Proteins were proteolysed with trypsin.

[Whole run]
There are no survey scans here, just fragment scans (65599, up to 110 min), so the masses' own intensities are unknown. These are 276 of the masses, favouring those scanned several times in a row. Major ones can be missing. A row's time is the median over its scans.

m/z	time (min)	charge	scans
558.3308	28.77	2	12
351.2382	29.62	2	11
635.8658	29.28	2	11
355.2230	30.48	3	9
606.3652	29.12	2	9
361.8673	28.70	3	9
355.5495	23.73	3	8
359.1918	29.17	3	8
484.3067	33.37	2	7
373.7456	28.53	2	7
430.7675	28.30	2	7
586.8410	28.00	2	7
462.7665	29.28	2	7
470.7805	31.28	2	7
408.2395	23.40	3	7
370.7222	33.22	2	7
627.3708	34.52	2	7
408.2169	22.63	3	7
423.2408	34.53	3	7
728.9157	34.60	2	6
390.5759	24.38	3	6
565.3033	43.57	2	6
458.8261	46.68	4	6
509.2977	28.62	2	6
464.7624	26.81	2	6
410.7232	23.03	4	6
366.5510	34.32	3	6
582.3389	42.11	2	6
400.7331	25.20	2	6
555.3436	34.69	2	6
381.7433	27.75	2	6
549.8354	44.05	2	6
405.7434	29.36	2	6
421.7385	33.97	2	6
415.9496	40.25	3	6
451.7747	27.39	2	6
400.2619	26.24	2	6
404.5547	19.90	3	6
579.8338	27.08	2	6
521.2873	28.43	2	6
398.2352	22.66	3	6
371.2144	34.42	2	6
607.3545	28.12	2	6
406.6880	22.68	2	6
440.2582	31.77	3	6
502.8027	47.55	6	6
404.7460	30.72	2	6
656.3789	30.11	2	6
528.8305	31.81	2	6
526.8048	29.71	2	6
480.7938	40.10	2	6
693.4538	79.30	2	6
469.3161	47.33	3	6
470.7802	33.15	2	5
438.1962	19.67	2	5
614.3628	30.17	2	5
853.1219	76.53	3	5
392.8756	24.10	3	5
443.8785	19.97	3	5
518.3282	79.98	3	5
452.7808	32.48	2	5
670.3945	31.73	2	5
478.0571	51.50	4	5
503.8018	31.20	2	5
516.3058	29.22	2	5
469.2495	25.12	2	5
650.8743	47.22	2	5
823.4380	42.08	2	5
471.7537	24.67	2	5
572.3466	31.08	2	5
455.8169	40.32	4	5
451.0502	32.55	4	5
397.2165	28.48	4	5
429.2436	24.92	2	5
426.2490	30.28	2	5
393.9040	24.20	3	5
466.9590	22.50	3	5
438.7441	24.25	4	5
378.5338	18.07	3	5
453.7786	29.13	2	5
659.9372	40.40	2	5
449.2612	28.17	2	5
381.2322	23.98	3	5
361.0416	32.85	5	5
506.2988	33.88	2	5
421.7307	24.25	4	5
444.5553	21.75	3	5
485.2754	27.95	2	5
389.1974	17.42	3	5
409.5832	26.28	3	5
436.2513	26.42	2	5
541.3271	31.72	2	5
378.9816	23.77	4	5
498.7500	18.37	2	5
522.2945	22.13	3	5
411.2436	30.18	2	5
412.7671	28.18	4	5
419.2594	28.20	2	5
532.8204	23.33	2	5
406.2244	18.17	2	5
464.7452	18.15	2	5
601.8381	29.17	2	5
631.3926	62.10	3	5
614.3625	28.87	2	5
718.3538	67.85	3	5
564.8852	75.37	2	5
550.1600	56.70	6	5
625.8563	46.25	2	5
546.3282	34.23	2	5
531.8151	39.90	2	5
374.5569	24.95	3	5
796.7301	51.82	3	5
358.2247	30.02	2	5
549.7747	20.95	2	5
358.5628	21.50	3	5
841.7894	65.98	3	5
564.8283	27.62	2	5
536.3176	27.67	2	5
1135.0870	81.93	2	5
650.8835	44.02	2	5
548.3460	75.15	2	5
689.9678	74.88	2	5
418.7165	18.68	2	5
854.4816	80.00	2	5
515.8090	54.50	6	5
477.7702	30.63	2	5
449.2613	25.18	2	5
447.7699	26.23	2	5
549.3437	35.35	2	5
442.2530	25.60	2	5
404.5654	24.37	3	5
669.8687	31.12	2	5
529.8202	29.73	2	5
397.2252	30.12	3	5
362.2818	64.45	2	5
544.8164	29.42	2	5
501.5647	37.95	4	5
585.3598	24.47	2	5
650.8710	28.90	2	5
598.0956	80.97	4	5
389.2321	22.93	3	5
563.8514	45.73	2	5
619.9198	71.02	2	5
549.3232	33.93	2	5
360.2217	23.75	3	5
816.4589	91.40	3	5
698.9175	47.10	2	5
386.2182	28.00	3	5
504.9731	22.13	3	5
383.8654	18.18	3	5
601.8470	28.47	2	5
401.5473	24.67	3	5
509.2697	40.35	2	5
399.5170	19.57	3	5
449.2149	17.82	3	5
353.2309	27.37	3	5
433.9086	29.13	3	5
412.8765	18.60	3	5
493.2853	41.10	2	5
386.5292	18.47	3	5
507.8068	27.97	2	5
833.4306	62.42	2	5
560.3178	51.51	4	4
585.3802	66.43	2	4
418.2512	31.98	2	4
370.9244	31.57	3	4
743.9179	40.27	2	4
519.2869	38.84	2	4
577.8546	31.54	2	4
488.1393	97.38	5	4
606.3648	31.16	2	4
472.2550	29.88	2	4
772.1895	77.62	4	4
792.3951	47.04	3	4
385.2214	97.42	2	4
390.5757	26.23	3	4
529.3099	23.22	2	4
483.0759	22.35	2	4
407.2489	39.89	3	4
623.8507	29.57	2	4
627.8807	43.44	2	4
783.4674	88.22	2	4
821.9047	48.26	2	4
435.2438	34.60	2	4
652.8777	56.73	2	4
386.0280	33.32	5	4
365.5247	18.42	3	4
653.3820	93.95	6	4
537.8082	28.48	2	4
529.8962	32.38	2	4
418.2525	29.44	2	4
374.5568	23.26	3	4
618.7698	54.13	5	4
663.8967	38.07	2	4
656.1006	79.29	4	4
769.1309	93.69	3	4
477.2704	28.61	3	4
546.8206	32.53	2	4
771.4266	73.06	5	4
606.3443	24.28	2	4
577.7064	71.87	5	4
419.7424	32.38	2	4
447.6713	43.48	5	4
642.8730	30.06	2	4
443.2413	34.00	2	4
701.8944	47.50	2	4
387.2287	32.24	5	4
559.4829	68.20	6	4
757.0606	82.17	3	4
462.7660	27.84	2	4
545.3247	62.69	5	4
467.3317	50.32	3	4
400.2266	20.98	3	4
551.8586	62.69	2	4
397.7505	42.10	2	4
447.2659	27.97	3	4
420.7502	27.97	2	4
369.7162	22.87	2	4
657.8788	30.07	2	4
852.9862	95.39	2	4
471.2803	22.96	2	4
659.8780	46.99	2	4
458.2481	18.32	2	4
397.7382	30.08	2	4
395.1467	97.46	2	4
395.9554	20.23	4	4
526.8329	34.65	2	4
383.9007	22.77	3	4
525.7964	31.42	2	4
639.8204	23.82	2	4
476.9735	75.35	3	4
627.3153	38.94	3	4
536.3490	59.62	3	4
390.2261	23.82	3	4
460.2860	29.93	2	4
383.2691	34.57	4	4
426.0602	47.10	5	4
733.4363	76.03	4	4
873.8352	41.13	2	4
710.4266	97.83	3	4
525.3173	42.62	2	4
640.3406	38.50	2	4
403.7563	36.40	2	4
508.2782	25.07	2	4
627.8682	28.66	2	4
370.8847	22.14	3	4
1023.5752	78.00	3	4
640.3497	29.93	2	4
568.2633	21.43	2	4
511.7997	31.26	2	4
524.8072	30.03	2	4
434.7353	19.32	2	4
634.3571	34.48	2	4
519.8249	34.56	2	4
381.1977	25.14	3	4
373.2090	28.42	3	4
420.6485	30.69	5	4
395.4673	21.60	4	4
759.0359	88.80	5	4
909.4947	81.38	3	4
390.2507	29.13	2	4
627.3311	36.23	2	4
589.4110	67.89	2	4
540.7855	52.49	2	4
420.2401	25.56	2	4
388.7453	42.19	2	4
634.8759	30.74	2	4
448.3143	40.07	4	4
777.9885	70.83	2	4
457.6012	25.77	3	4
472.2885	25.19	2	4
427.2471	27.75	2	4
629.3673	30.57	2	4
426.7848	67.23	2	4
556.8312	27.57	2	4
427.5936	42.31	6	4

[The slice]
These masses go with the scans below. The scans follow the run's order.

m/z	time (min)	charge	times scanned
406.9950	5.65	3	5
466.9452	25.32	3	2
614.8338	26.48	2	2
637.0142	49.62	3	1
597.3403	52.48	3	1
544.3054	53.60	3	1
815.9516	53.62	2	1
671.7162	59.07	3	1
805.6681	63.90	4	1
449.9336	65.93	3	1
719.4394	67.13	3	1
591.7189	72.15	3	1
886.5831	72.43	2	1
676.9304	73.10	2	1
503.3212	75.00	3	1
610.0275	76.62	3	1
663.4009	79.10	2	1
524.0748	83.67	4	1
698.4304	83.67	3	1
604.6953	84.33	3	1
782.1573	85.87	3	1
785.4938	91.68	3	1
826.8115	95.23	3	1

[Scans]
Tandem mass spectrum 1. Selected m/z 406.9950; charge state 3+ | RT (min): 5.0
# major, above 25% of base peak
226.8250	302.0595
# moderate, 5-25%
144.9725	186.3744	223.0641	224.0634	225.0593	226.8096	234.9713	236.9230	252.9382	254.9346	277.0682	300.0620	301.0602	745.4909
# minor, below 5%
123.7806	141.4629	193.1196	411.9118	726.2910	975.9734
Interpretation: not identified

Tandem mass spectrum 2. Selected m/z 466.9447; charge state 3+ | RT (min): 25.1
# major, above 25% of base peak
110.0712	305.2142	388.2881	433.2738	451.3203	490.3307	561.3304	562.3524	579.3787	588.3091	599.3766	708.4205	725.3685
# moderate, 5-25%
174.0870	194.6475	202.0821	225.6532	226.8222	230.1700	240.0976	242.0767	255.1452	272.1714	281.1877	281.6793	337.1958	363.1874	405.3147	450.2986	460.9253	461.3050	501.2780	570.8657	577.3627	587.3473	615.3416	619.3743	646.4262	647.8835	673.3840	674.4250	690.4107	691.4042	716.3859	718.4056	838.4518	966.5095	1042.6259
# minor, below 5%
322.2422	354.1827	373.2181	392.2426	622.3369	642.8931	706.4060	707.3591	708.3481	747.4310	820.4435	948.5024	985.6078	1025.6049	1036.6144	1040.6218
Interpretation: NSGK(+304.21)EQK(+304.21) (prob. 99%)
Fragment matches:
* 451.3203 = y(1)
* 579.3787 = y(2)
* 708.4205 = y(3)
* 570.8657 = y(4)^2+
* 599.3766 = y(5)^2+
* 642.8931 = y(6)^2+
* 202.0821 = b(2)
* 691.4042 = b(4)
* 820.4435 = b(5)
* 948.5024 = b(6)
* 562.3524 = y(2)-NH3
* 281.6793 = y(2)-NH3^2+
* 690.4107 = y(3)-H2O
* 242.0767 = b(3)-NH3
* 174.0870 = a(2)
* 577.3627 = int SGK(+304.21)
* 619.3743 = int GK(+304.21)E
* 706.4060 = int SGK(+304.21)E
* 747.4310 = int GK(+304.21)EQ
* 305.2142 = tag ion

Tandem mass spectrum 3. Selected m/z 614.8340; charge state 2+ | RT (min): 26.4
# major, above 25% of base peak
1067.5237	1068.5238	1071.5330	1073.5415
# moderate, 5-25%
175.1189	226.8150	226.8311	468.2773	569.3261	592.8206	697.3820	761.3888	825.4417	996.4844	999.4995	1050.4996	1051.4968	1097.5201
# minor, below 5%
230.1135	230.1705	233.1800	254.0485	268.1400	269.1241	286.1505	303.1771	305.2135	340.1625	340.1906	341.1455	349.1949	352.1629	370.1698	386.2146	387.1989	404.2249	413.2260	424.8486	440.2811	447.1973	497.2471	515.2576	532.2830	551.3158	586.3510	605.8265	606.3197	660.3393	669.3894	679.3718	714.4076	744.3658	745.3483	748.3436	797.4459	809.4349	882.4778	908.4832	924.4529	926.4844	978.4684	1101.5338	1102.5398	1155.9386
Interpretation: (+304.21)-YTQQTQR (prob. 99%)
Fragment matches:
* 175.1189 = y(1)
* 303.1771 = y(2)
* 404.2249 = y(3)
* 532.2830 = y(4)
* 660.3393 = y(5)
* 761.3888 = y(6)
* 468.2773 = b(1)
* 569.3261 = b(2)
* 697.3820 = b(3)
* 825.4417 = b(4)
* 926.4844 = b(5)
* 286.1505 = y(2)-NH3
* 386.2146 = y(3)-H2O
* 387.1989 = y(3)-NH3
* 515.2576 = y(4)-NH3
* 744.3658 = y(6)-NH3
* 551.3158 = b(2)-H2O
* 679.3718 = b(3)-H2O
* 908.4832 = b(5)-H2O
* 440.2811 = a(1)
* 669.3894 = a(3)
* 797.4459 = a(4)
* 605.8265 = prec-H2O^2+
* 606.3197 = prec-NH3^2+
* 305.2135 = tag ion

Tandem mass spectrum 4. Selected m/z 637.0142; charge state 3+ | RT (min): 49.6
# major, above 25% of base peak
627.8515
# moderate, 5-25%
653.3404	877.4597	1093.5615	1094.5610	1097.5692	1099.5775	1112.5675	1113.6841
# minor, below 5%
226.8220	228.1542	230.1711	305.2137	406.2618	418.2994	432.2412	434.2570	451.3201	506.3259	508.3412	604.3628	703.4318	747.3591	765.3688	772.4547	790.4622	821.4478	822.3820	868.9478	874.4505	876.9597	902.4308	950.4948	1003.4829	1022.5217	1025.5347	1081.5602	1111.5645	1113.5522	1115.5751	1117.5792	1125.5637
Interpretation: (+304.21)-IADVSVTTTEEQRR (prob. 90%)
Fragment matches:
* 653.3404 = y(11)^2+
* 418.2994 = b(1)
* 604.3628 = b(3)
* 703.4318 = b(4)
* 790.4622 = b(5)
* 902.4308 = y(7)-NH3
* 1003.4829 = y(8)-NH3
* 772.4547 = b(5)-H2O
* 305.2137 = tag ion

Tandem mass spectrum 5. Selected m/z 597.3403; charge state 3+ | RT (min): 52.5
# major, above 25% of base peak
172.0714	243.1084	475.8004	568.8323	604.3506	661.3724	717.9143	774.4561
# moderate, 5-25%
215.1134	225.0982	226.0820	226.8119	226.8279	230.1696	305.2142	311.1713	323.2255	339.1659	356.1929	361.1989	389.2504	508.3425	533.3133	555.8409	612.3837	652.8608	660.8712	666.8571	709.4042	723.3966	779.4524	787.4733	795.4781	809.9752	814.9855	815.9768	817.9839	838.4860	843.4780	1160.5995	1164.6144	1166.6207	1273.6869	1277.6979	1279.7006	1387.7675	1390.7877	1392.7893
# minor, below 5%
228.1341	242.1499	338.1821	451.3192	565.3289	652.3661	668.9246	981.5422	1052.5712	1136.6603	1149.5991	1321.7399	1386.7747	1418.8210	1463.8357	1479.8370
Interpretation: NGALLNAADK(+304.21)ETLR (prob. 99%)
Fragment matches:
* 389.2504 = y(3)
* 475.8004 = y(5)^2+
* 533.3133 = y(6)^2+
* 1136.6603 = y(7)
* 568.8323 = y(7)^2+
* 604.3506 = y(8)^2+
* 1321.7399 = y(9)
* 661.3724 = y(9)^2+
* 717.9143 = y(10)^2+
* 774.4561 = y(11)^2+
* 809.9752 = y(12)^2+
* 838.4860 = y(13)^2+
* 172.0714 = b(2)
* 243.1084 = b(3)
* 356.1929 = b(4)
* 652.3661 = y(9)-H2O^2+
* 652.8608 = y(9)-NH3^2+
* 709.4042 = y(10)-NH3^2+
* 225.0982 = b(3)-H2O
* 226.0820 = b(3)-NH3
* 338.1821 = b(4)-H2O
* 339.1659 = b(4)-NH3
* 215.1134 = a(3)
* 228.1341 = int LN
* 242.1499 = int GAL
* 305.2142 = tag ion

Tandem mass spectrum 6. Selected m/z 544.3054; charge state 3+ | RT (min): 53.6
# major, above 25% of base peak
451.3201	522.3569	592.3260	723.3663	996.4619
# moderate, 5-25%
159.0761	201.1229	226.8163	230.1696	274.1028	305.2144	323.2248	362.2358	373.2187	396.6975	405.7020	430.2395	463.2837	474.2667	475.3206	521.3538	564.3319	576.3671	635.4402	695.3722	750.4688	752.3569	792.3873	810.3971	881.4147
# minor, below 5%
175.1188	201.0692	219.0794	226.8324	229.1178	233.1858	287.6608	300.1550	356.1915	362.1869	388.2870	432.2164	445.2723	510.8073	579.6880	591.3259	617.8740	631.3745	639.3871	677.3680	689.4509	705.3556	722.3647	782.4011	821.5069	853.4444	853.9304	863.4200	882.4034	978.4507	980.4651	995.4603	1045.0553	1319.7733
Interpretation: (+304.21)-GTEMSADIAK(+304.21) (prob. 99%)
Fragment matches:
* 451.3201 = y(1)
* 522.3569 = y(2)
* 635.4402 = y(3)
* 750.4688 = y(4)
* 821.5069 = y(5)
* 362.2358 = b(1)
* 463.2837 = b(2)
* 592.3260 = b(3)
* 723.3663 = b(4)
* 810.3971 = b(5)
* 996.4619 = b(7)
* 445.2723 = b(2)-H2O
* 705.3556 = b(4)-H2O
* 792.3873 = b(5)-H2O
* 863.4200 = b(6)-H2O
* 978.4507 = b(7)-H2O
* 564.3319 = a(3)
* 695.3722 = a(4)
* 782.4011 = a(5)
* 159.0761 = int SA
* 201.0692 = int MS-H2O
* 201.1229 = int DI-CO
* 219.0794 = int MS
* 229.1178 = int DI
* 274.1028 = int SAD
* 300.1550 = int ADI
* 305.2144 = tag ion

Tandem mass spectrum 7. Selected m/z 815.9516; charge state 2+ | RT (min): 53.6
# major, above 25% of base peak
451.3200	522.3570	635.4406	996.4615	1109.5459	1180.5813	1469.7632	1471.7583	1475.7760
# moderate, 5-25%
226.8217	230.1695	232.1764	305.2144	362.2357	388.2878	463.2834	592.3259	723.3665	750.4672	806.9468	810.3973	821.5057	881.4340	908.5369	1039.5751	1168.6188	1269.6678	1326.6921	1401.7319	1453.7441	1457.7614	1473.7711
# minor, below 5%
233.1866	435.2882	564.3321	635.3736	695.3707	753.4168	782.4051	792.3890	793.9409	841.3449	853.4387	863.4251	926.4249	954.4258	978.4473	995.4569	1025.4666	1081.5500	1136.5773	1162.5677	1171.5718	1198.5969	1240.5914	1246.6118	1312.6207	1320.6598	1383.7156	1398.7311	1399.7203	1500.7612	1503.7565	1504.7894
The same neutral mass as scan 6, at another charge and at about the same time. Shared peaks include scan 6's b(4), b(5), b(7), y(1), y(2), y(3), y(4) and y(5).
Interpretation: (+304.21)-GTEMSADIAK(+304.21) (prob. 99%)
Fragment matches:
* 451.3200 = y(1)
* 522.3570 = y(2)
* 635.4406 = y(3)
* 750.4672 = y(4)
* 821.5057 = y(5)
* 908.5369 = y(6)
* 1039.5751 = y(7)
* 1168.6188 = y(8)
* 1269.6678 = y(9)
* 362.2357 = b(1)
* 463.2834 = b(2)
* 592.3259 = b(3)
* 723.3665 = b(4)
* 810.3973 = b(5)
* 881.4340 = b(6)
* 996.4615 = b(7)
* 1109.5459 = b(8)
* 1180.5813 = b(9)
* 792.3890 = b(5)-H2O
* 863.4251 = b(6)-H2O
* 978.4473 = b(7)-H2O
* 1162.5677 = b(9)-H2O
* 435.2882 = a(2)
* 564.3321 = a(3)
* 695.3707 = a(4)
* 782.4051 = a(5)
* 853.4387 = a(6)
* 1081.5500 = a(8)
* 806.9468 = prec-H2O^2+
* 305.2144 = tag ion

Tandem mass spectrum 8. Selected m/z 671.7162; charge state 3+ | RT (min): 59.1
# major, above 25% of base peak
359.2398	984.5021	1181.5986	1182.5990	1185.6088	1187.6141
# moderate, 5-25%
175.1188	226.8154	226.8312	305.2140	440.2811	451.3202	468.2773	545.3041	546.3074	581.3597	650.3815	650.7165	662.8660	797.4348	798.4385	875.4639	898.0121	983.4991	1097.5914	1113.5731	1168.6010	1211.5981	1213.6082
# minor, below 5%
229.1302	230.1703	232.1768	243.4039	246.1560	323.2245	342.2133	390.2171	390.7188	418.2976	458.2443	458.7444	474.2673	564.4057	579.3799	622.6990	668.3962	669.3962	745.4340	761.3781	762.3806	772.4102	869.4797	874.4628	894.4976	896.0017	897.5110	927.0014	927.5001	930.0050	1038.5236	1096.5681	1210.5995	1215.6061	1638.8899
Interpretation: unknown

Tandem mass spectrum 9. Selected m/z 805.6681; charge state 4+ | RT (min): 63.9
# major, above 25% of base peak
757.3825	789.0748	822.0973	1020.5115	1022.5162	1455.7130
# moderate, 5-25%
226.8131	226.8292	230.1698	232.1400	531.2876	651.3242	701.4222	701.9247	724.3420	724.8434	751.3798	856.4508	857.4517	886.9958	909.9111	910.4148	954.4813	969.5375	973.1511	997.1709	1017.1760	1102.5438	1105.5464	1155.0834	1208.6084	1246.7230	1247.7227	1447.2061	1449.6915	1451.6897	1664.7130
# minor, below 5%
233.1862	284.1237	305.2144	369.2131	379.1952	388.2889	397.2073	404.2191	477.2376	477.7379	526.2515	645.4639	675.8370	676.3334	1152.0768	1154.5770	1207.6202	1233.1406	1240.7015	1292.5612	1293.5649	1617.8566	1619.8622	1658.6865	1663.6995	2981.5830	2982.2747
Interpretation: (+304.21)-GSSDRYFQSDNAADK(+304.21)LVPEGIEGR (prob. 90%)
Fragment matches:
* 232.1400 = y(2)
* 531.2876 = y(5)
* 757.3825 = y(7)
* 379.1952 = y(7)^2+
* 856.4508 = y(8)
* 969.5375 = y(9)
* 701.4222 = y(10)^2+
* 886.9958 = y(14)^2+
* 651.3242 = b(4)
* 404.2191 = b(5)^2+
* 724.3420 = b(10)^2+
* 909.9111 = b(14)^2+
* 477.2376 = b(6)-NH3^2+
* 284.1237 = int PEG
* 397.2073 = int PEGI
* 526.2515 = int PEGIE
* 645.4639 = int K(+304.21)LV
* 305.2144 = tag ion
* 477.7379 = b(6)-NH3^2+ iso1
* 701.9247 = y(10)^2+ iso1
* 724.8434 = b(10)^2+ iso1
* 910.4148 = b(14)^2+ iso1

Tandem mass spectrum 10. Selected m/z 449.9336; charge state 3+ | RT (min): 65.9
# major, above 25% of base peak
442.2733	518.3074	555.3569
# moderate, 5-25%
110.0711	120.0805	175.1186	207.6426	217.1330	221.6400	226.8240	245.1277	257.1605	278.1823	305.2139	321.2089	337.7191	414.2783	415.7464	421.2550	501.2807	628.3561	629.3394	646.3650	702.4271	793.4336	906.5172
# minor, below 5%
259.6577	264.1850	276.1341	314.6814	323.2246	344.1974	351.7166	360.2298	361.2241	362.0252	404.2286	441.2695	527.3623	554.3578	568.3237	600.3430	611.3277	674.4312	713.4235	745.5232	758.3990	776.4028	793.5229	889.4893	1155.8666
Interpretation: (+304.21)-HLFQPFVR (prob. 99%)
Fragment matches:
* 175.1186 = y(1)
* 421.2550 = y(3)
* 518.3074 = y(4)
* 259.6577 = y(4)^2+
* 646.3650 = y(5)
* 793.4336 = y(6)
* 906.5172 = y(7)
* 442.2733 = b(1)
* 221.6400 = b(1)^2+
* 555.3569 = b(2)
* 278.1823 = b(2)^2+
* 702.4271 = b(3)
* 351.7166 = b(3)^2+
* 415.7464 = b(4)^2+
* 257.1605 = y(2)-NH3
* 404.2286 = y(3)-NH3
* 501.2807 = y(4)-NH3
* 629.3394 = y(5)-NH3
* 776.4028 = y(6)-NH3
* 889.4893 = y(7)-NH3
* 414.2783 = a(1)
* 527.3623 = a(2)
* 674.4312 = a(3)
* 217.1330 = int PF-CO
* 245.1277 = int PF
* 276.1341 = int FQ
* 344.1974 = int PFV
* 110.0711 = immonium H
* 120.0805 = immonium F
* 305.2139 = tag ion

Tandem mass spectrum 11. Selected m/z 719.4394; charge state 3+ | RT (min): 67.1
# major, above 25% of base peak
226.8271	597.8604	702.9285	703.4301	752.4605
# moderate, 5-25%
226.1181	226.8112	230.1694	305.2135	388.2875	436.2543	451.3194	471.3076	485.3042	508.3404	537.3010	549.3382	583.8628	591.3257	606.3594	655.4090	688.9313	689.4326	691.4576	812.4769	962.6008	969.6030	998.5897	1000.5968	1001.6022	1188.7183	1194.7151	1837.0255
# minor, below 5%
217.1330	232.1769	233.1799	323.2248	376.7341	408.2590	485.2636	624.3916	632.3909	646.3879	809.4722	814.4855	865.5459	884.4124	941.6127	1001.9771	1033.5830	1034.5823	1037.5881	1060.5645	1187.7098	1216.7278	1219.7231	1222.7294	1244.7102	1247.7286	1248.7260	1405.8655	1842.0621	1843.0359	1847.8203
Interpretation: (+304.21)-MTK(+304.21)PQPIPFGK(+304.21) (prob. 99%)
Fragment matches:
* 451.3194 = y(1)
* 508.3404 = y(2)
* 655.4090 = y(3)
* 752.4605 = y(4)
* 376.7341 = y(4)^2+
* 865.5459 = y(5)
* 962.6008 = y(6)
* 1187.7098 = y(8)
* 436.2543 = b(1)
* 537.3010 = b(2)
* 969.6030 = b(3)
* 485.3042 = b(3)^2+
* 1194.7151 = b(5)
* 597.8604 = b(5)^2+
* 646.3879 = b(6)^2+
* 702.9285 = b(7)^2+
* 408.2590 = a(1)
* 941.6127 = a(3)
* 226.1181 = int PQ
* 305.2135 = tag ion
* 703.4301 = b(7)^2+ iso1
* 1188.7183 = y(8) iso1

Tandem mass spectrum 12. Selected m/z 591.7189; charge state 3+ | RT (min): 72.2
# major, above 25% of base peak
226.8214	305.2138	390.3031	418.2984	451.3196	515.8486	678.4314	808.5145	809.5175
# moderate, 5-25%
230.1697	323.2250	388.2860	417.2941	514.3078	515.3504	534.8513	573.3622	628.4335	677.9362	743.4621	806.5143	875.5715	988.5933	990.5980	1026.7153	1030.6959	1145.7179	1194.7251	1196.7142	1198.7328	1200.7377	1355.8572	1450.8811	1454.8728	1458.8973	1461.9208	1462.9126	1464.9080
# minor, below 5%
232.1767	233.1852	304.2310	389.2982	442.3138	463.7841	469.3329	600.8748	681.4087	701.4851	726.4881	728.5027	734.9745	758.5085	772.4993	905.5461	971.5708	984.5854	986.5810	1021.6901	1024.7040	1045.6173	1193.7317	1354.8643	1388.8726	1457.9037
Interpretation: (+304.21)-LPLN(+0.98)FK(+304.21)K(+304.21) (prob. 99%)
Fragment matches:
* 451.3196 = y(1)
* 442.3138 = y(2)^2+
* 1030.6959 = y(3)
* 515.8486 = y(3)^2+
* 1145.7179 = y(4)
* 573.3622 = y(4)^2+
* 1355.8572 = y(6)
* 678.4314 = y(6)^2+
* 418.2984 = b(1)
* 515.3504 = b(2)
* 628.4335 = b(3)
* 743.4621 = b(4)
* 390.3031 = a(1)
* 905.5461 = int PLN(+0.98)FK(+304.21)
* 305.2138 = tag ion

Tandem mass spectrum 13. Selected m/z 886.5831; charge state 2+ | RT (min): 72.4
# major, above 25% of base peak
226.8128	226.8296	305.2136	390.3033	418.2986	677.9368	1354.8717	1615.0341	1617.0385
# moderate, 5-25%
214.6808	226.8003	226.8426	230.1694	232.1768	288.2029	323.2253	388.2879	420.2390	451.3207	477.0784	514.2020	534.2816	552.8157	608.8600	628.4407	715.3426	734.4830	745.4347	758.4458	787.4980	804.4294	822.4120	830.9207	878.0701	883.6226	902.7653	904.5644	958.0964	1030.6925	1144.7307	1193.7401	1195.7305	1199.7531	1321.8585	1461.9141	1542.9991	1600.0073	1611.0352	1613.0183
Against scan 12, this peptide measures about 0.98 Da lighter. Recurring here: scan 12's b(1), b(3), y(1) and y(3). Moved by the same mass, divided by the ion's charge: scan 12's y(4) to 1144.7307, y(6) to 1354.8717, y(6)^2+ to 677.9368.
Interpretation: (+304.21)-LPLNFK(+304.21)K(+304.21) (prob. 95%)
Fragment matches:
* 451.3207 = y(1)
* 883.6226 = y(2)
* 1030.6925 = y(3)
* 1144.7307 = y(4)
* 1354.8717 = y(6)
* 677.9368 = y(6)^2+
* 418.2986 = b(1)
* 628.4407 = b(3)
* 1321.8585 = b(6)
* 390.3033 = a(1)
* 878.0701 = prec-NH3^2+
* 904.5644 = int PLNFK(+304.21)
* 305.2136 = tag ion

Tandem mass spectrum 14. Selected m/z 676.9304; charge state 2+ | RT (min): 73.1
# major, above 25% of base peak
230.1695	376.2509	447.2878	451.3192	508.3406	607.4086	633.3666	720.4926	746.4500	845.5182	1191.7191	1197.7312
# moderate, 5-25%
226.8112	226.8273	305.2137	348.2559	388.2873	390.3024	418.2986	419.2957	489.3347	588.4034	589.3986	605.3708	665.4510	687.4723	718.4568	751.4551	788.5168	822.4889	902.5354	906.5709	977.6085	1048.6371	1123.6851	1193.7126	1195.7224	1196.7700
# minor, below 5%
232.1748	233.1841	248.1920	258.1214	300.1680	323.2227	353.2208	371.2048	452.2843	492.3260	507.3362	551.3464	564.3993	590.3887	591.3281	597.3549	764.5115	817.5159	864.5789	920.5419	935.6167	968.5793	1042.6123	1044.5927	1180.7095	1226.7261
Interpretation: (+304.21)-AAWLVGK(+304.21) (prob. 99%)
Fragment matches:
* 451.3192 = y(1)
* 508.3406 = y(2)
* 607.4086 = y(3)
* 720.4926 = y(4)
* 906.5709 = y(5)
* 977.6085 = y(6)
* 376.2509 = b(1)
* 447.2878 = b(2)
* 633.3666 = b(3)
* 746.4500 = b(4)
* 845.5182 = b(5)
* 902.5354 = b(6)
* 589.3986 = y(3)-H2O
* 348.2559 = a(1)
* 419.2957 = a(2)
* 605.3708 = a(3)
* 718.4568 = a(4)
* 258.1214 = int AW
* 300.1680 = int WL
* 371.2048 = int AWL
* 305.2137 = tag ion
Likely co-fragmented peptide: (+304.21)-LAVVTIK(+304.21) [z=2] - b(2) 489.3347, y(2) 564.3993, b(3) 588.4034, y(3) 665.4510, b(4) 687.4723, b(5) 788.5168

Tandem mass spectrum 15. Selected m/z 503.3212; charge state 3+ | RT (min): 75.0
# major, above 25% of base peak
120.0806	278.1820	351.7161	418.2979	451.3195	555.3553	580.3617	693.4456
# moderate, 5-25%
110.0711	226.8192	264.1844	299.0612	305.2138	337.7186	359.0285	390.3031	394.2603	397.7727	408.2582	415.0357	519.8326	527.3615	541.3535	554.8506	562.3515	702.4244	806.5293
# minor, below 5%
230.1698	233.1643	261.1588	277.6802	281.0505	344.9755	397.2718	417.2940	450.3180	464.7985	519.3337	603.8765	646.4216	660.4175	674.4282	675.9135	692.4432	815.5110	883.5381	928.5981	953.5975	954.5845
Interpretation: (+304.21)-IHFLLEK(+304.21) (prob. 99%)
Fragment matches:
* 451.3195 = y(1)
* 580.3617 = y(2)
* 693.4456 = y(3)
* 806.5293 = y(4)
* 953.5975 = y(5)
* 418.2979 = b(1)
* 555.3553 = b(2)
* 278.1820 = b(2)^2+
* 702.4244 = b(3)
* 351.7161 = b(3)^2+
* 815.5110 = b(4)
* 408.2582 = b(4)^2+
* 928.5981 = b(5)
* 464.7985 = b(5)^2+
* 562.3515 = y(2)-H2O
* 390.3031 = a(1)
* 527.3615 = a(2)
* 674.4282 = a(3)
* 233.1643 = int FL-CO
* 261.1588 = int FL
* 110.0711 = immonium H
* 120.0806 = immonium F
* 305.2138 = tag ion

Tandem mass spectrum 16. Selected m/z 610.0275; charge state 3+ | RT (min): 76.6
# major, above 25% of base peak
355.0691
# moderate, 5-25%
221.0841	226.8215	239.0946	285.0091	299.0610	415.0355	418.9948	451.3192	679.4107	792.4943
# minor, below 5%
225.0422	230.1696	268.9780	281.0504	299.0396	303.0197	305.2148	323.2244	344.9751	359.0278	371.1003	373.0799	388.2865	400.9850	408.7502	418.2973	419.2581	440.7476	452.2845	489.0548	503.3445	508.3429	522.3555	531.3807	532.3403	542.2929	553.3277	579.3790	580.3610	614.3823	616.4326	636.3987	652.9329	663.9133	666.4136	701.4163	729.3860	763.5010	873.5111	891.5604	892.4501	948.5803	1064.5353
Interpretation: (+304.21)-NIFLVGPM(+15.99)GAGK(+304.21) (prob. 90%)
Fragment matches:
* 451.3192 = y(1)
* 508.3429 = y(2)
* 579.3790 = y(3)
* 636.3987 = y(4)
* 440.7476 = y(6)^2+
* 419.2581 = b(1)
* 532.3403 = b(2)
* 679.4107 = b(3)
* 792.4943 = b(4)
* 891.5604 = b(5)
* 948.5803 = b(6)
* 408.7502 = y(6)-CH4SO^2+
* 873.5111 = y(7)-CH4SO
* 305.2148 = tag ion

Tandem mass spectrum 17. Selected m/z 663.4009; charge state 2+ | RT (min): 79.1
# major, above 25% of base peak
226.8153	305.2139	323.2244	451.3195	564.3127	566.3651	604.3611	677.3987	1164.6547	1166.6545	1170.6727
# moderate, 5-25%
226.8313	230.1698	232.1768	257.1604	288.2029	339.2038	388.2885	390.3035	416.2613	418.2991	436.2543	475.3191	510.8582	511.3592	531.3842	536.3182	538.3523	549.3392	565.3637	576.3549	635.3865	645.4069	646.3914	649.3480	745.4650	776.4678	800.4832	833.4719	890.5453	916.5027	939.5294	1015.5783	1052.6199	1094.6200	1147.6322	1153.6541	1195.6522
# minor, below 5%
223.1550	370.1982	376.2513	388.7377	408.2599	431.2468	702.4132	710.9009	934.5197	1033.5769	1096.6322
Interpretation: (+304.21)-MLQVYLVR (prob. 90%)
Fragment matches:
* 890.5453 = y(7)
* 436.2543 = b(1)
* 549.3392 = b(2)
* 677.3987 = b(3)
* 776.4678 = b(4)
* 939.5294 = b(5)
* 1052.6199 = b(6)
* 257.1604 = y(2)-NH3
* 408.2599 = a(1)
* 305.2139 = tag ion

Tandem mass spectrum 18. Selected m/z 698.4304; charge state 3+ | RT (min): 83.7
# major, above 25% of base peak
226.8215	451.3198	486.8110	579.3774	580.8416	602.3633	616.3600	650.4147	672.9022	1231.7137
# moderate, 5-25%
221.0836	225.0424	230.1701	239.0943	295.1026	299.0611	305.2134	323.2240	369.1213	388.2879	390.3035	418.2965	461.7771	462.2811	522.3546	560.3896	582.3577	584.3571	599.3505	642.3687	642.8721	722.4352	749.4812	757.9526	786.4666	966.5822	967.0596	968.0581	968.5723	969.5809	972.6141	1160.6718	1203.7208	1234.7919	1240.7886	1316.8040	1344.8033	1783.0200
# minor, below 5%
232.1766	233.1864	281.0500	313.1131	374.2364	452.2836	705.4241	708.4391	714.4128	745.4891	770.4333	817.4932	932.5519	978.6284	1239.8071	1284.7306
Interpretation: (+304.21)-RVLALDMGALVAGAK(+304.21) (prob. 99%)
Fragment matches:
* 451.3198 = y(1)
* 522.3546 = y(2)
* 579.3774 = y(3)
* 650.4147 = y(4)
* 749.4812 = y(5)
* 972.6141 = b(6)
* 486.8110 = b(6)^2+
* 1160.6718 = b(8)
* 580.8416 = b(8)^2+
* 1231.7137 = b(9)
* 616.3600 = b(9)^2+
* 1344.8033 = b(10)
* 672.9022 = b(10)^2+
* 722.4352 = b(11)^2+
* 757.9526 = b(12)^2+
* 786.4666 = b(13)^2+
* 1203.7208 = a(9)
* 1316.8040 = a(10)
* 305.2134 = tag ion

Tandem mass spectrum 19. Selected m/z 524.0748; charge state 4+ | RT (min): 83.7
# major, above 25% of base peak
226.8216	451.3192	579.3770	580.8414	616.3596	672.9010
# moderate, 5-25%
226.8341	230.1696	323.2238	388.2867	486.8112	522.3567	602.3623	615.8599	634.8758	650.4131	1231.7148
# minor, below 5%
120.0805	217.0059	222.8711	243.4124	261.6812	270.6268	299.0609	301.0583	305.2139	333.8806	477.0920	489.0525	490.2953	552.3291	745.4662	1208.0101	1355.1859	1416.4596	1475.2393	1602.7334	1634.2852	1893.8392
The same neutral mass as scan 18, at another charge and at about the same time. Shared peaks include that scan's b(8)^2+, b(9), b(9)^2+, b(10)^2+, y(1), y(2), y(3) and y(4).
Interpretation: (+304.21)-RVLALDMGALVAGAK(+304.21) (prob. 99%)
Fragment matches:
* 451.3192 = y(1)
* 522.3567 = y(2)
* 261.6812 = y(2)^2+
* 579.3770 = y(3)
* 650.4131 = y(4)
* 486.8112 = b(6)^2+
* 552.3291 = b(7)^2+
* 580.8414 = b(8)^2+
* 1231.7148 = b(9)
* 616.3596 = b(9)^2+
* 672.9010 = b(10)^2+
* 305.2139 = tag ion

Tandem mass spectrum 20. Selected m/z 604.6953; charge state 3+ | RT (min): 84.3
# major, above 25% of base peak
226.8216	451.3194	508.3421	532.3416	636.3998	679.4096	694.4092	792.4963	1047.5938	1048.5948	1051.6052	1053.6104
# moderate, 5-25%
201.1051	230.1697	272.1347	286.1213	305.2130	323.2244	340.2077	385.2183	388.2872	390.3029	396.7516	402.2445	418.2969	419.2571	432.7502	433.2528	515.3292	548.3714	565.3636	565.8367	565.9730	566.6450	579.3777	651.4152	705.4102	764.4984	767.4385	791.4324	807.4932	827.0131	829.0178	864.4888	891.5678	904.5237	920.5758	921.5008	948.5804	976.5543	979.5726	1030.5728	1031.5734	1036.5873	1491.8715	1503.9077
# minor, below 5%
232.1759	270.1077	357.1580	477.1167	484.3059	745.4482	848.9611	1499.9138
Relative to scan 16, this peptide measures about 16.00 Da lighter. Recurring here: scan 16's b(3), b(4), b(5), b(6), y(1), y(2), y(3) and y(4). Moved by the same mass, divided by the ion's charge: scan 16's y(6)^2+ to 432.7502.
Interpretation: (+304.21)-NIFLVGPMGAGK(+304.21) (prob. 99%)
Fragment matches:
* 451.3194 = y(1)
* 508.3421 = y(2)
* 579.3777 = y(3)
* 636.3998 = y(4)
* 767.4385 = y(5)
* 864.4888 = y(6)
* 432.7502 = y(6)^2+
* 419.2571 = b(1)
* 532.3416 = b(2)
* 679.4096 = b(3)
* 792.4963 = b(4)
* 891.5678 = b(5)
* 948.5804 = b(6)
* 651.4152 = a(3)
* 764.4984 = a(4)
* 286.1213 = int GPM
* 357.1580 = int PMGA
* 305.2130 = tag ion
* 433.2528 = y(6)^2+ iso1

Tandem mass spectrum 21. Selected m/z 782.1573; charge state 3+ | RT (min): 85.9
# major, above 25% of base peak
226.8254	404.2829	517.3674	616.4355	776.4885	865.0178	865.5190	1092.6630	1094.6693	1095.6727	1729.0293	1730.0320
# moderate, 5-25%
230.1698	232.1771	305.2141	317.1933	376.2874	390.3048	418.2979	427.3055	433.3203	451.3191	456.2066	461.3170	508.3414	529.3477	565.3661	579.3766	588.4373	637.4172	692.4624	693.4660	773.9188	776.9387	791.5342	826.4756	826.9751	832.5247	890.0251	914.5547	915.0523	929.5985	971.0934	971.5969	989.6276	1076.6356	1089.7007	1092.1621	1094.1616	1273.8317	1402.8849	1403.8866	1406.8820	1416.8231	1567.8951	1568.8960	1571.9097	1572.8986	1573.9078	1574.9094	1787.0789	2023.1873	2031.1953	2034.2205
Interpretation: (+304.21)-VLVPTQEAIQK(+304.21)LVAAR (prob. 99%)
Fragment matches:
* 317.1933 = y(3)
* 529.3477 = y(5)
* 1089.7007 = y(7)
* 1273.8317 = y(9)
* 637.4172 = y(9)^2+
* 1729.0293 = y(13)
* 865.0178 = y(13)^2+
* 914.5547 = y(14)^2+
* 971.0934 = y(15)^2+
* 404.2829 = b(1)
* 517.3674 = b(2)
* 616.4355 = b(3)
* 376.2874 = a(1)
* 588.4373 = a(3)
* 776.4885 = prec-NH3^3+
* 456.2066 = int PTQE
* 305.2141 = tag ion
* 865.5190 = y(13)^2+ iso1
* 915.0523 = y(14)^2+ iso1
* 971.5969 = y(15)^2+ iso1
* 1730.0320 = y(13) iso1
Likely co-fragmented peptide: (+304.21)-IFPGIQGGPLEHVIAGK(+304.21) [z=3] - y(1) 451.3191, y(2) 508.3414, b(2) 565.3661, y(3) 579.3766, y(4) 692.4624, y(5) 791.5342, b(5) 832.5247

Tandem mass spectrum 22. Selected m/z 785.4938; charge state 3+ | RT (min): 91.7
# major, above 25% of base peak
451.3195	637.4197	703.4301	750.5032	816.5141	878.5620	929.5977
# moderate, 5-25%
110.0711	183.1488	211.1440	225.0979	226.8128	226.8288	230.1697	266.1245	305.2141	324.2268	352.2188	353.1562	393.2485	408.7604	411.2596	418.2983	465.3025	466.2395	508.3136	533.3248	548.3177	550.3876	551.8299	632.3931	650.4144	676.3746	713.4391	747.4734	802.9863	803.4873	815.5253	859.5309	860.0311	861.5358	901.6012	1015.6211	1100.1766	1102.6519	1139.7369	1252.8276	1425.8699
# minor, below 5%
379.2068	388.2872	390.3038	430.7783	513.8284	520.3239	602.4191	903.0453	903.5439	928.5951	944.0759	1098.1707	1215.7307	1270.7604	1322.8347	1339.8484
Interpretation: (+304.21)-LDVALLPLLSHQLSVK(+304.21) (prob. 99%)
Fragment matches:
* 451.3195 = y(1)
* 550.3876 = y(2)
* 637.4197 = y(3)
* 750.5032 = y(4)
* 878.5620 = y(5)
* 1015.6211 = y(6)
* 508.3136 = y(6)^2+
* 1102.6519 = y(7)
* 551.8299 = y(7)^2+
* 1215.7307 = y(8)
* 1425.8699 = y(10)
* 713.4391 = y(10)^2+
* 418.2983 = b(1)
* 533.3248 = b(2)
* 632.3931 = b(3)
* 703.4301 = b(4)
* 816.5141 = b(5)
* 929.5977 = b(6)
* 1139.7369 = b(8)
* 1252.8276 = b(9)
* 1339.8484 = b(10)
* 802.9863 = b(12)^2+
* 859.5309 = b(13)^2+
* 903.0453 = b(14)^2+
* 861.5358 = y(5)-NH3
* 430.7783 = y(5)-H2O^2+
* 390.3038 = a(1)
* 901.6012 = a(6)
* 183.1488 = int LP-CO
* 211.1440 = int LP
* 225.0979 = int SH
* 266.1245 = int HQ
* 324.2268 = int LLP
* 353.1562 = int SHQ
* 379.2068 = int HQL
* 411.2596 = int PLLS
* 466.2395 = int LSHQ
* 548.3177 = int PLLSH
* 676.3746 = int PLLSHQ
* 110.0711 = immonium H
* 305.2141 = tag ion
* 803.4873 = b(12)^2+ iso1
* 860.0311 = b(13)^2+ iso1
* 903.5439 = b(14)^2+ iso1

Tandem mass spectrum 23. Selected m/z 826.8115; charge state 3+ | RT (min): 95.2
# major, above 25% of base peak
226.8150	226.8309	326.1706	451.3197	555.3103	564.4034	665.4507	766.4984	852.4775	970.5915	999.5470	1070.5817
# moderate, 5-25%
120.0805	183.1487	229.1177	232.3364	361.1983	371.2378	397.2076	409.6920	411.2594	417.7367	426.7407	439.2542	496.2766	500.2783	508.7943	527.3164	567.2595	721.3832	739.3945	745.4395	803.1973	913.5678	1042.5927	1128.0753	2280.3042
Interpretation: (+304.21)-SYPSLFAPLDLGFTTLK(+304.21) (prob. 99%)
Fragment matches:
* 451.3197 = y(1)
* 564.4034 = y(2)
* 665.4507 = y(3)
* 766.4984 = y(4)
* 913.5678 = y(5)
* 970.5915 = y(6)
* 555.3103 = b(2)
* 739.3945 = b(4)
* 852.4775 = b(5)
* 999.5470 = b(6)
* 1070.5817 = b(7)
* 721.3832 = b(4)-H2O
* 527.3164 = a(2)
* 1042.5927 = a(7)
* 229.1177 = int LD
* 326.1706 = int PLD
* 397.2076 = int APLD
* 439.2542 = int PLDL
* 496.2766 = int PLDLG
* 120.0805 = immonium F

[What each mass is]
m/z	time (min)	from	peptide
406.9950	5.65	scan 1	unassigned
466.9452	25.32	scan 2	NSGK(+304.21)EQK(+304.21)
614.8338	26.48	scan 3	(+304.21)-YTQQTQR
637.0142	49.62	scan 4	(+304.21)-IADVSVTTTEEQRR
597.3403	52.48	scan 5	NGALLNAADK(+304.21)ETLR
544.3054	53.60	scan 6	(+304.21)-GTEMSADIAK(+304.21)
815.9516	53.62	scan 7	(+304.21)-GTEMSADIAK(+304.21)
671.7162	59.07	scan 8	unassigned
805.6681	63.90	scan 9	(+304.21)-GSSDRYFQSDNAADK(+304.21)LVPEGIEGR
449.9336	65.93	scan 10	(+304.21)-HLFQPFVR
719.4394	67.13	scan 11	(+304.21)-MTK(+304.21)PQPIPFGK(+304.21)
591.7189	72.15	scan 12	(+304.21)-LPLN(+0.98)FK(+304.21)K(+304.21)
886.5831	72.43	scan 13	(+304.21)-LPLNFK(+304.21)K(+304.21)
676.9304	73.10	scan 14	(+304.21)-AAWLVGK(+304.21)
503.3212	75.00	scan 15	(+304.21)-IHFLLEK(+304.21)
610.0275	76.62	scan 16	(+304.21)-NIFLVGPM(+15.99)GAGK(+304.21)
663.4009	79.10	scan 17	(+304.21)-MLQVYLVR
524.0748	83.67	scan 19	(+304.21)-RVLALDMGALVAGAK(+304.21)
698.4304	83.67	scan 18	(+304.21)-RVLALDMGALVAGAK(+304.21)
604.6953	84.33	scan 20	(+304.21)-NIFLVGPMGAGK(+304.21)
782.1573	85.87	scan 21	(+304.21)-VLVPTQEAIQK(+304.21)LVAAR
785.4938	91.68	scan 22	(+304.21)-LDVALLPLLSHQLSVK(+304.21)
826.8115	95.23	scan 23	(+304.21)-SYPSLFAPLDLGFTTLK(+304.21)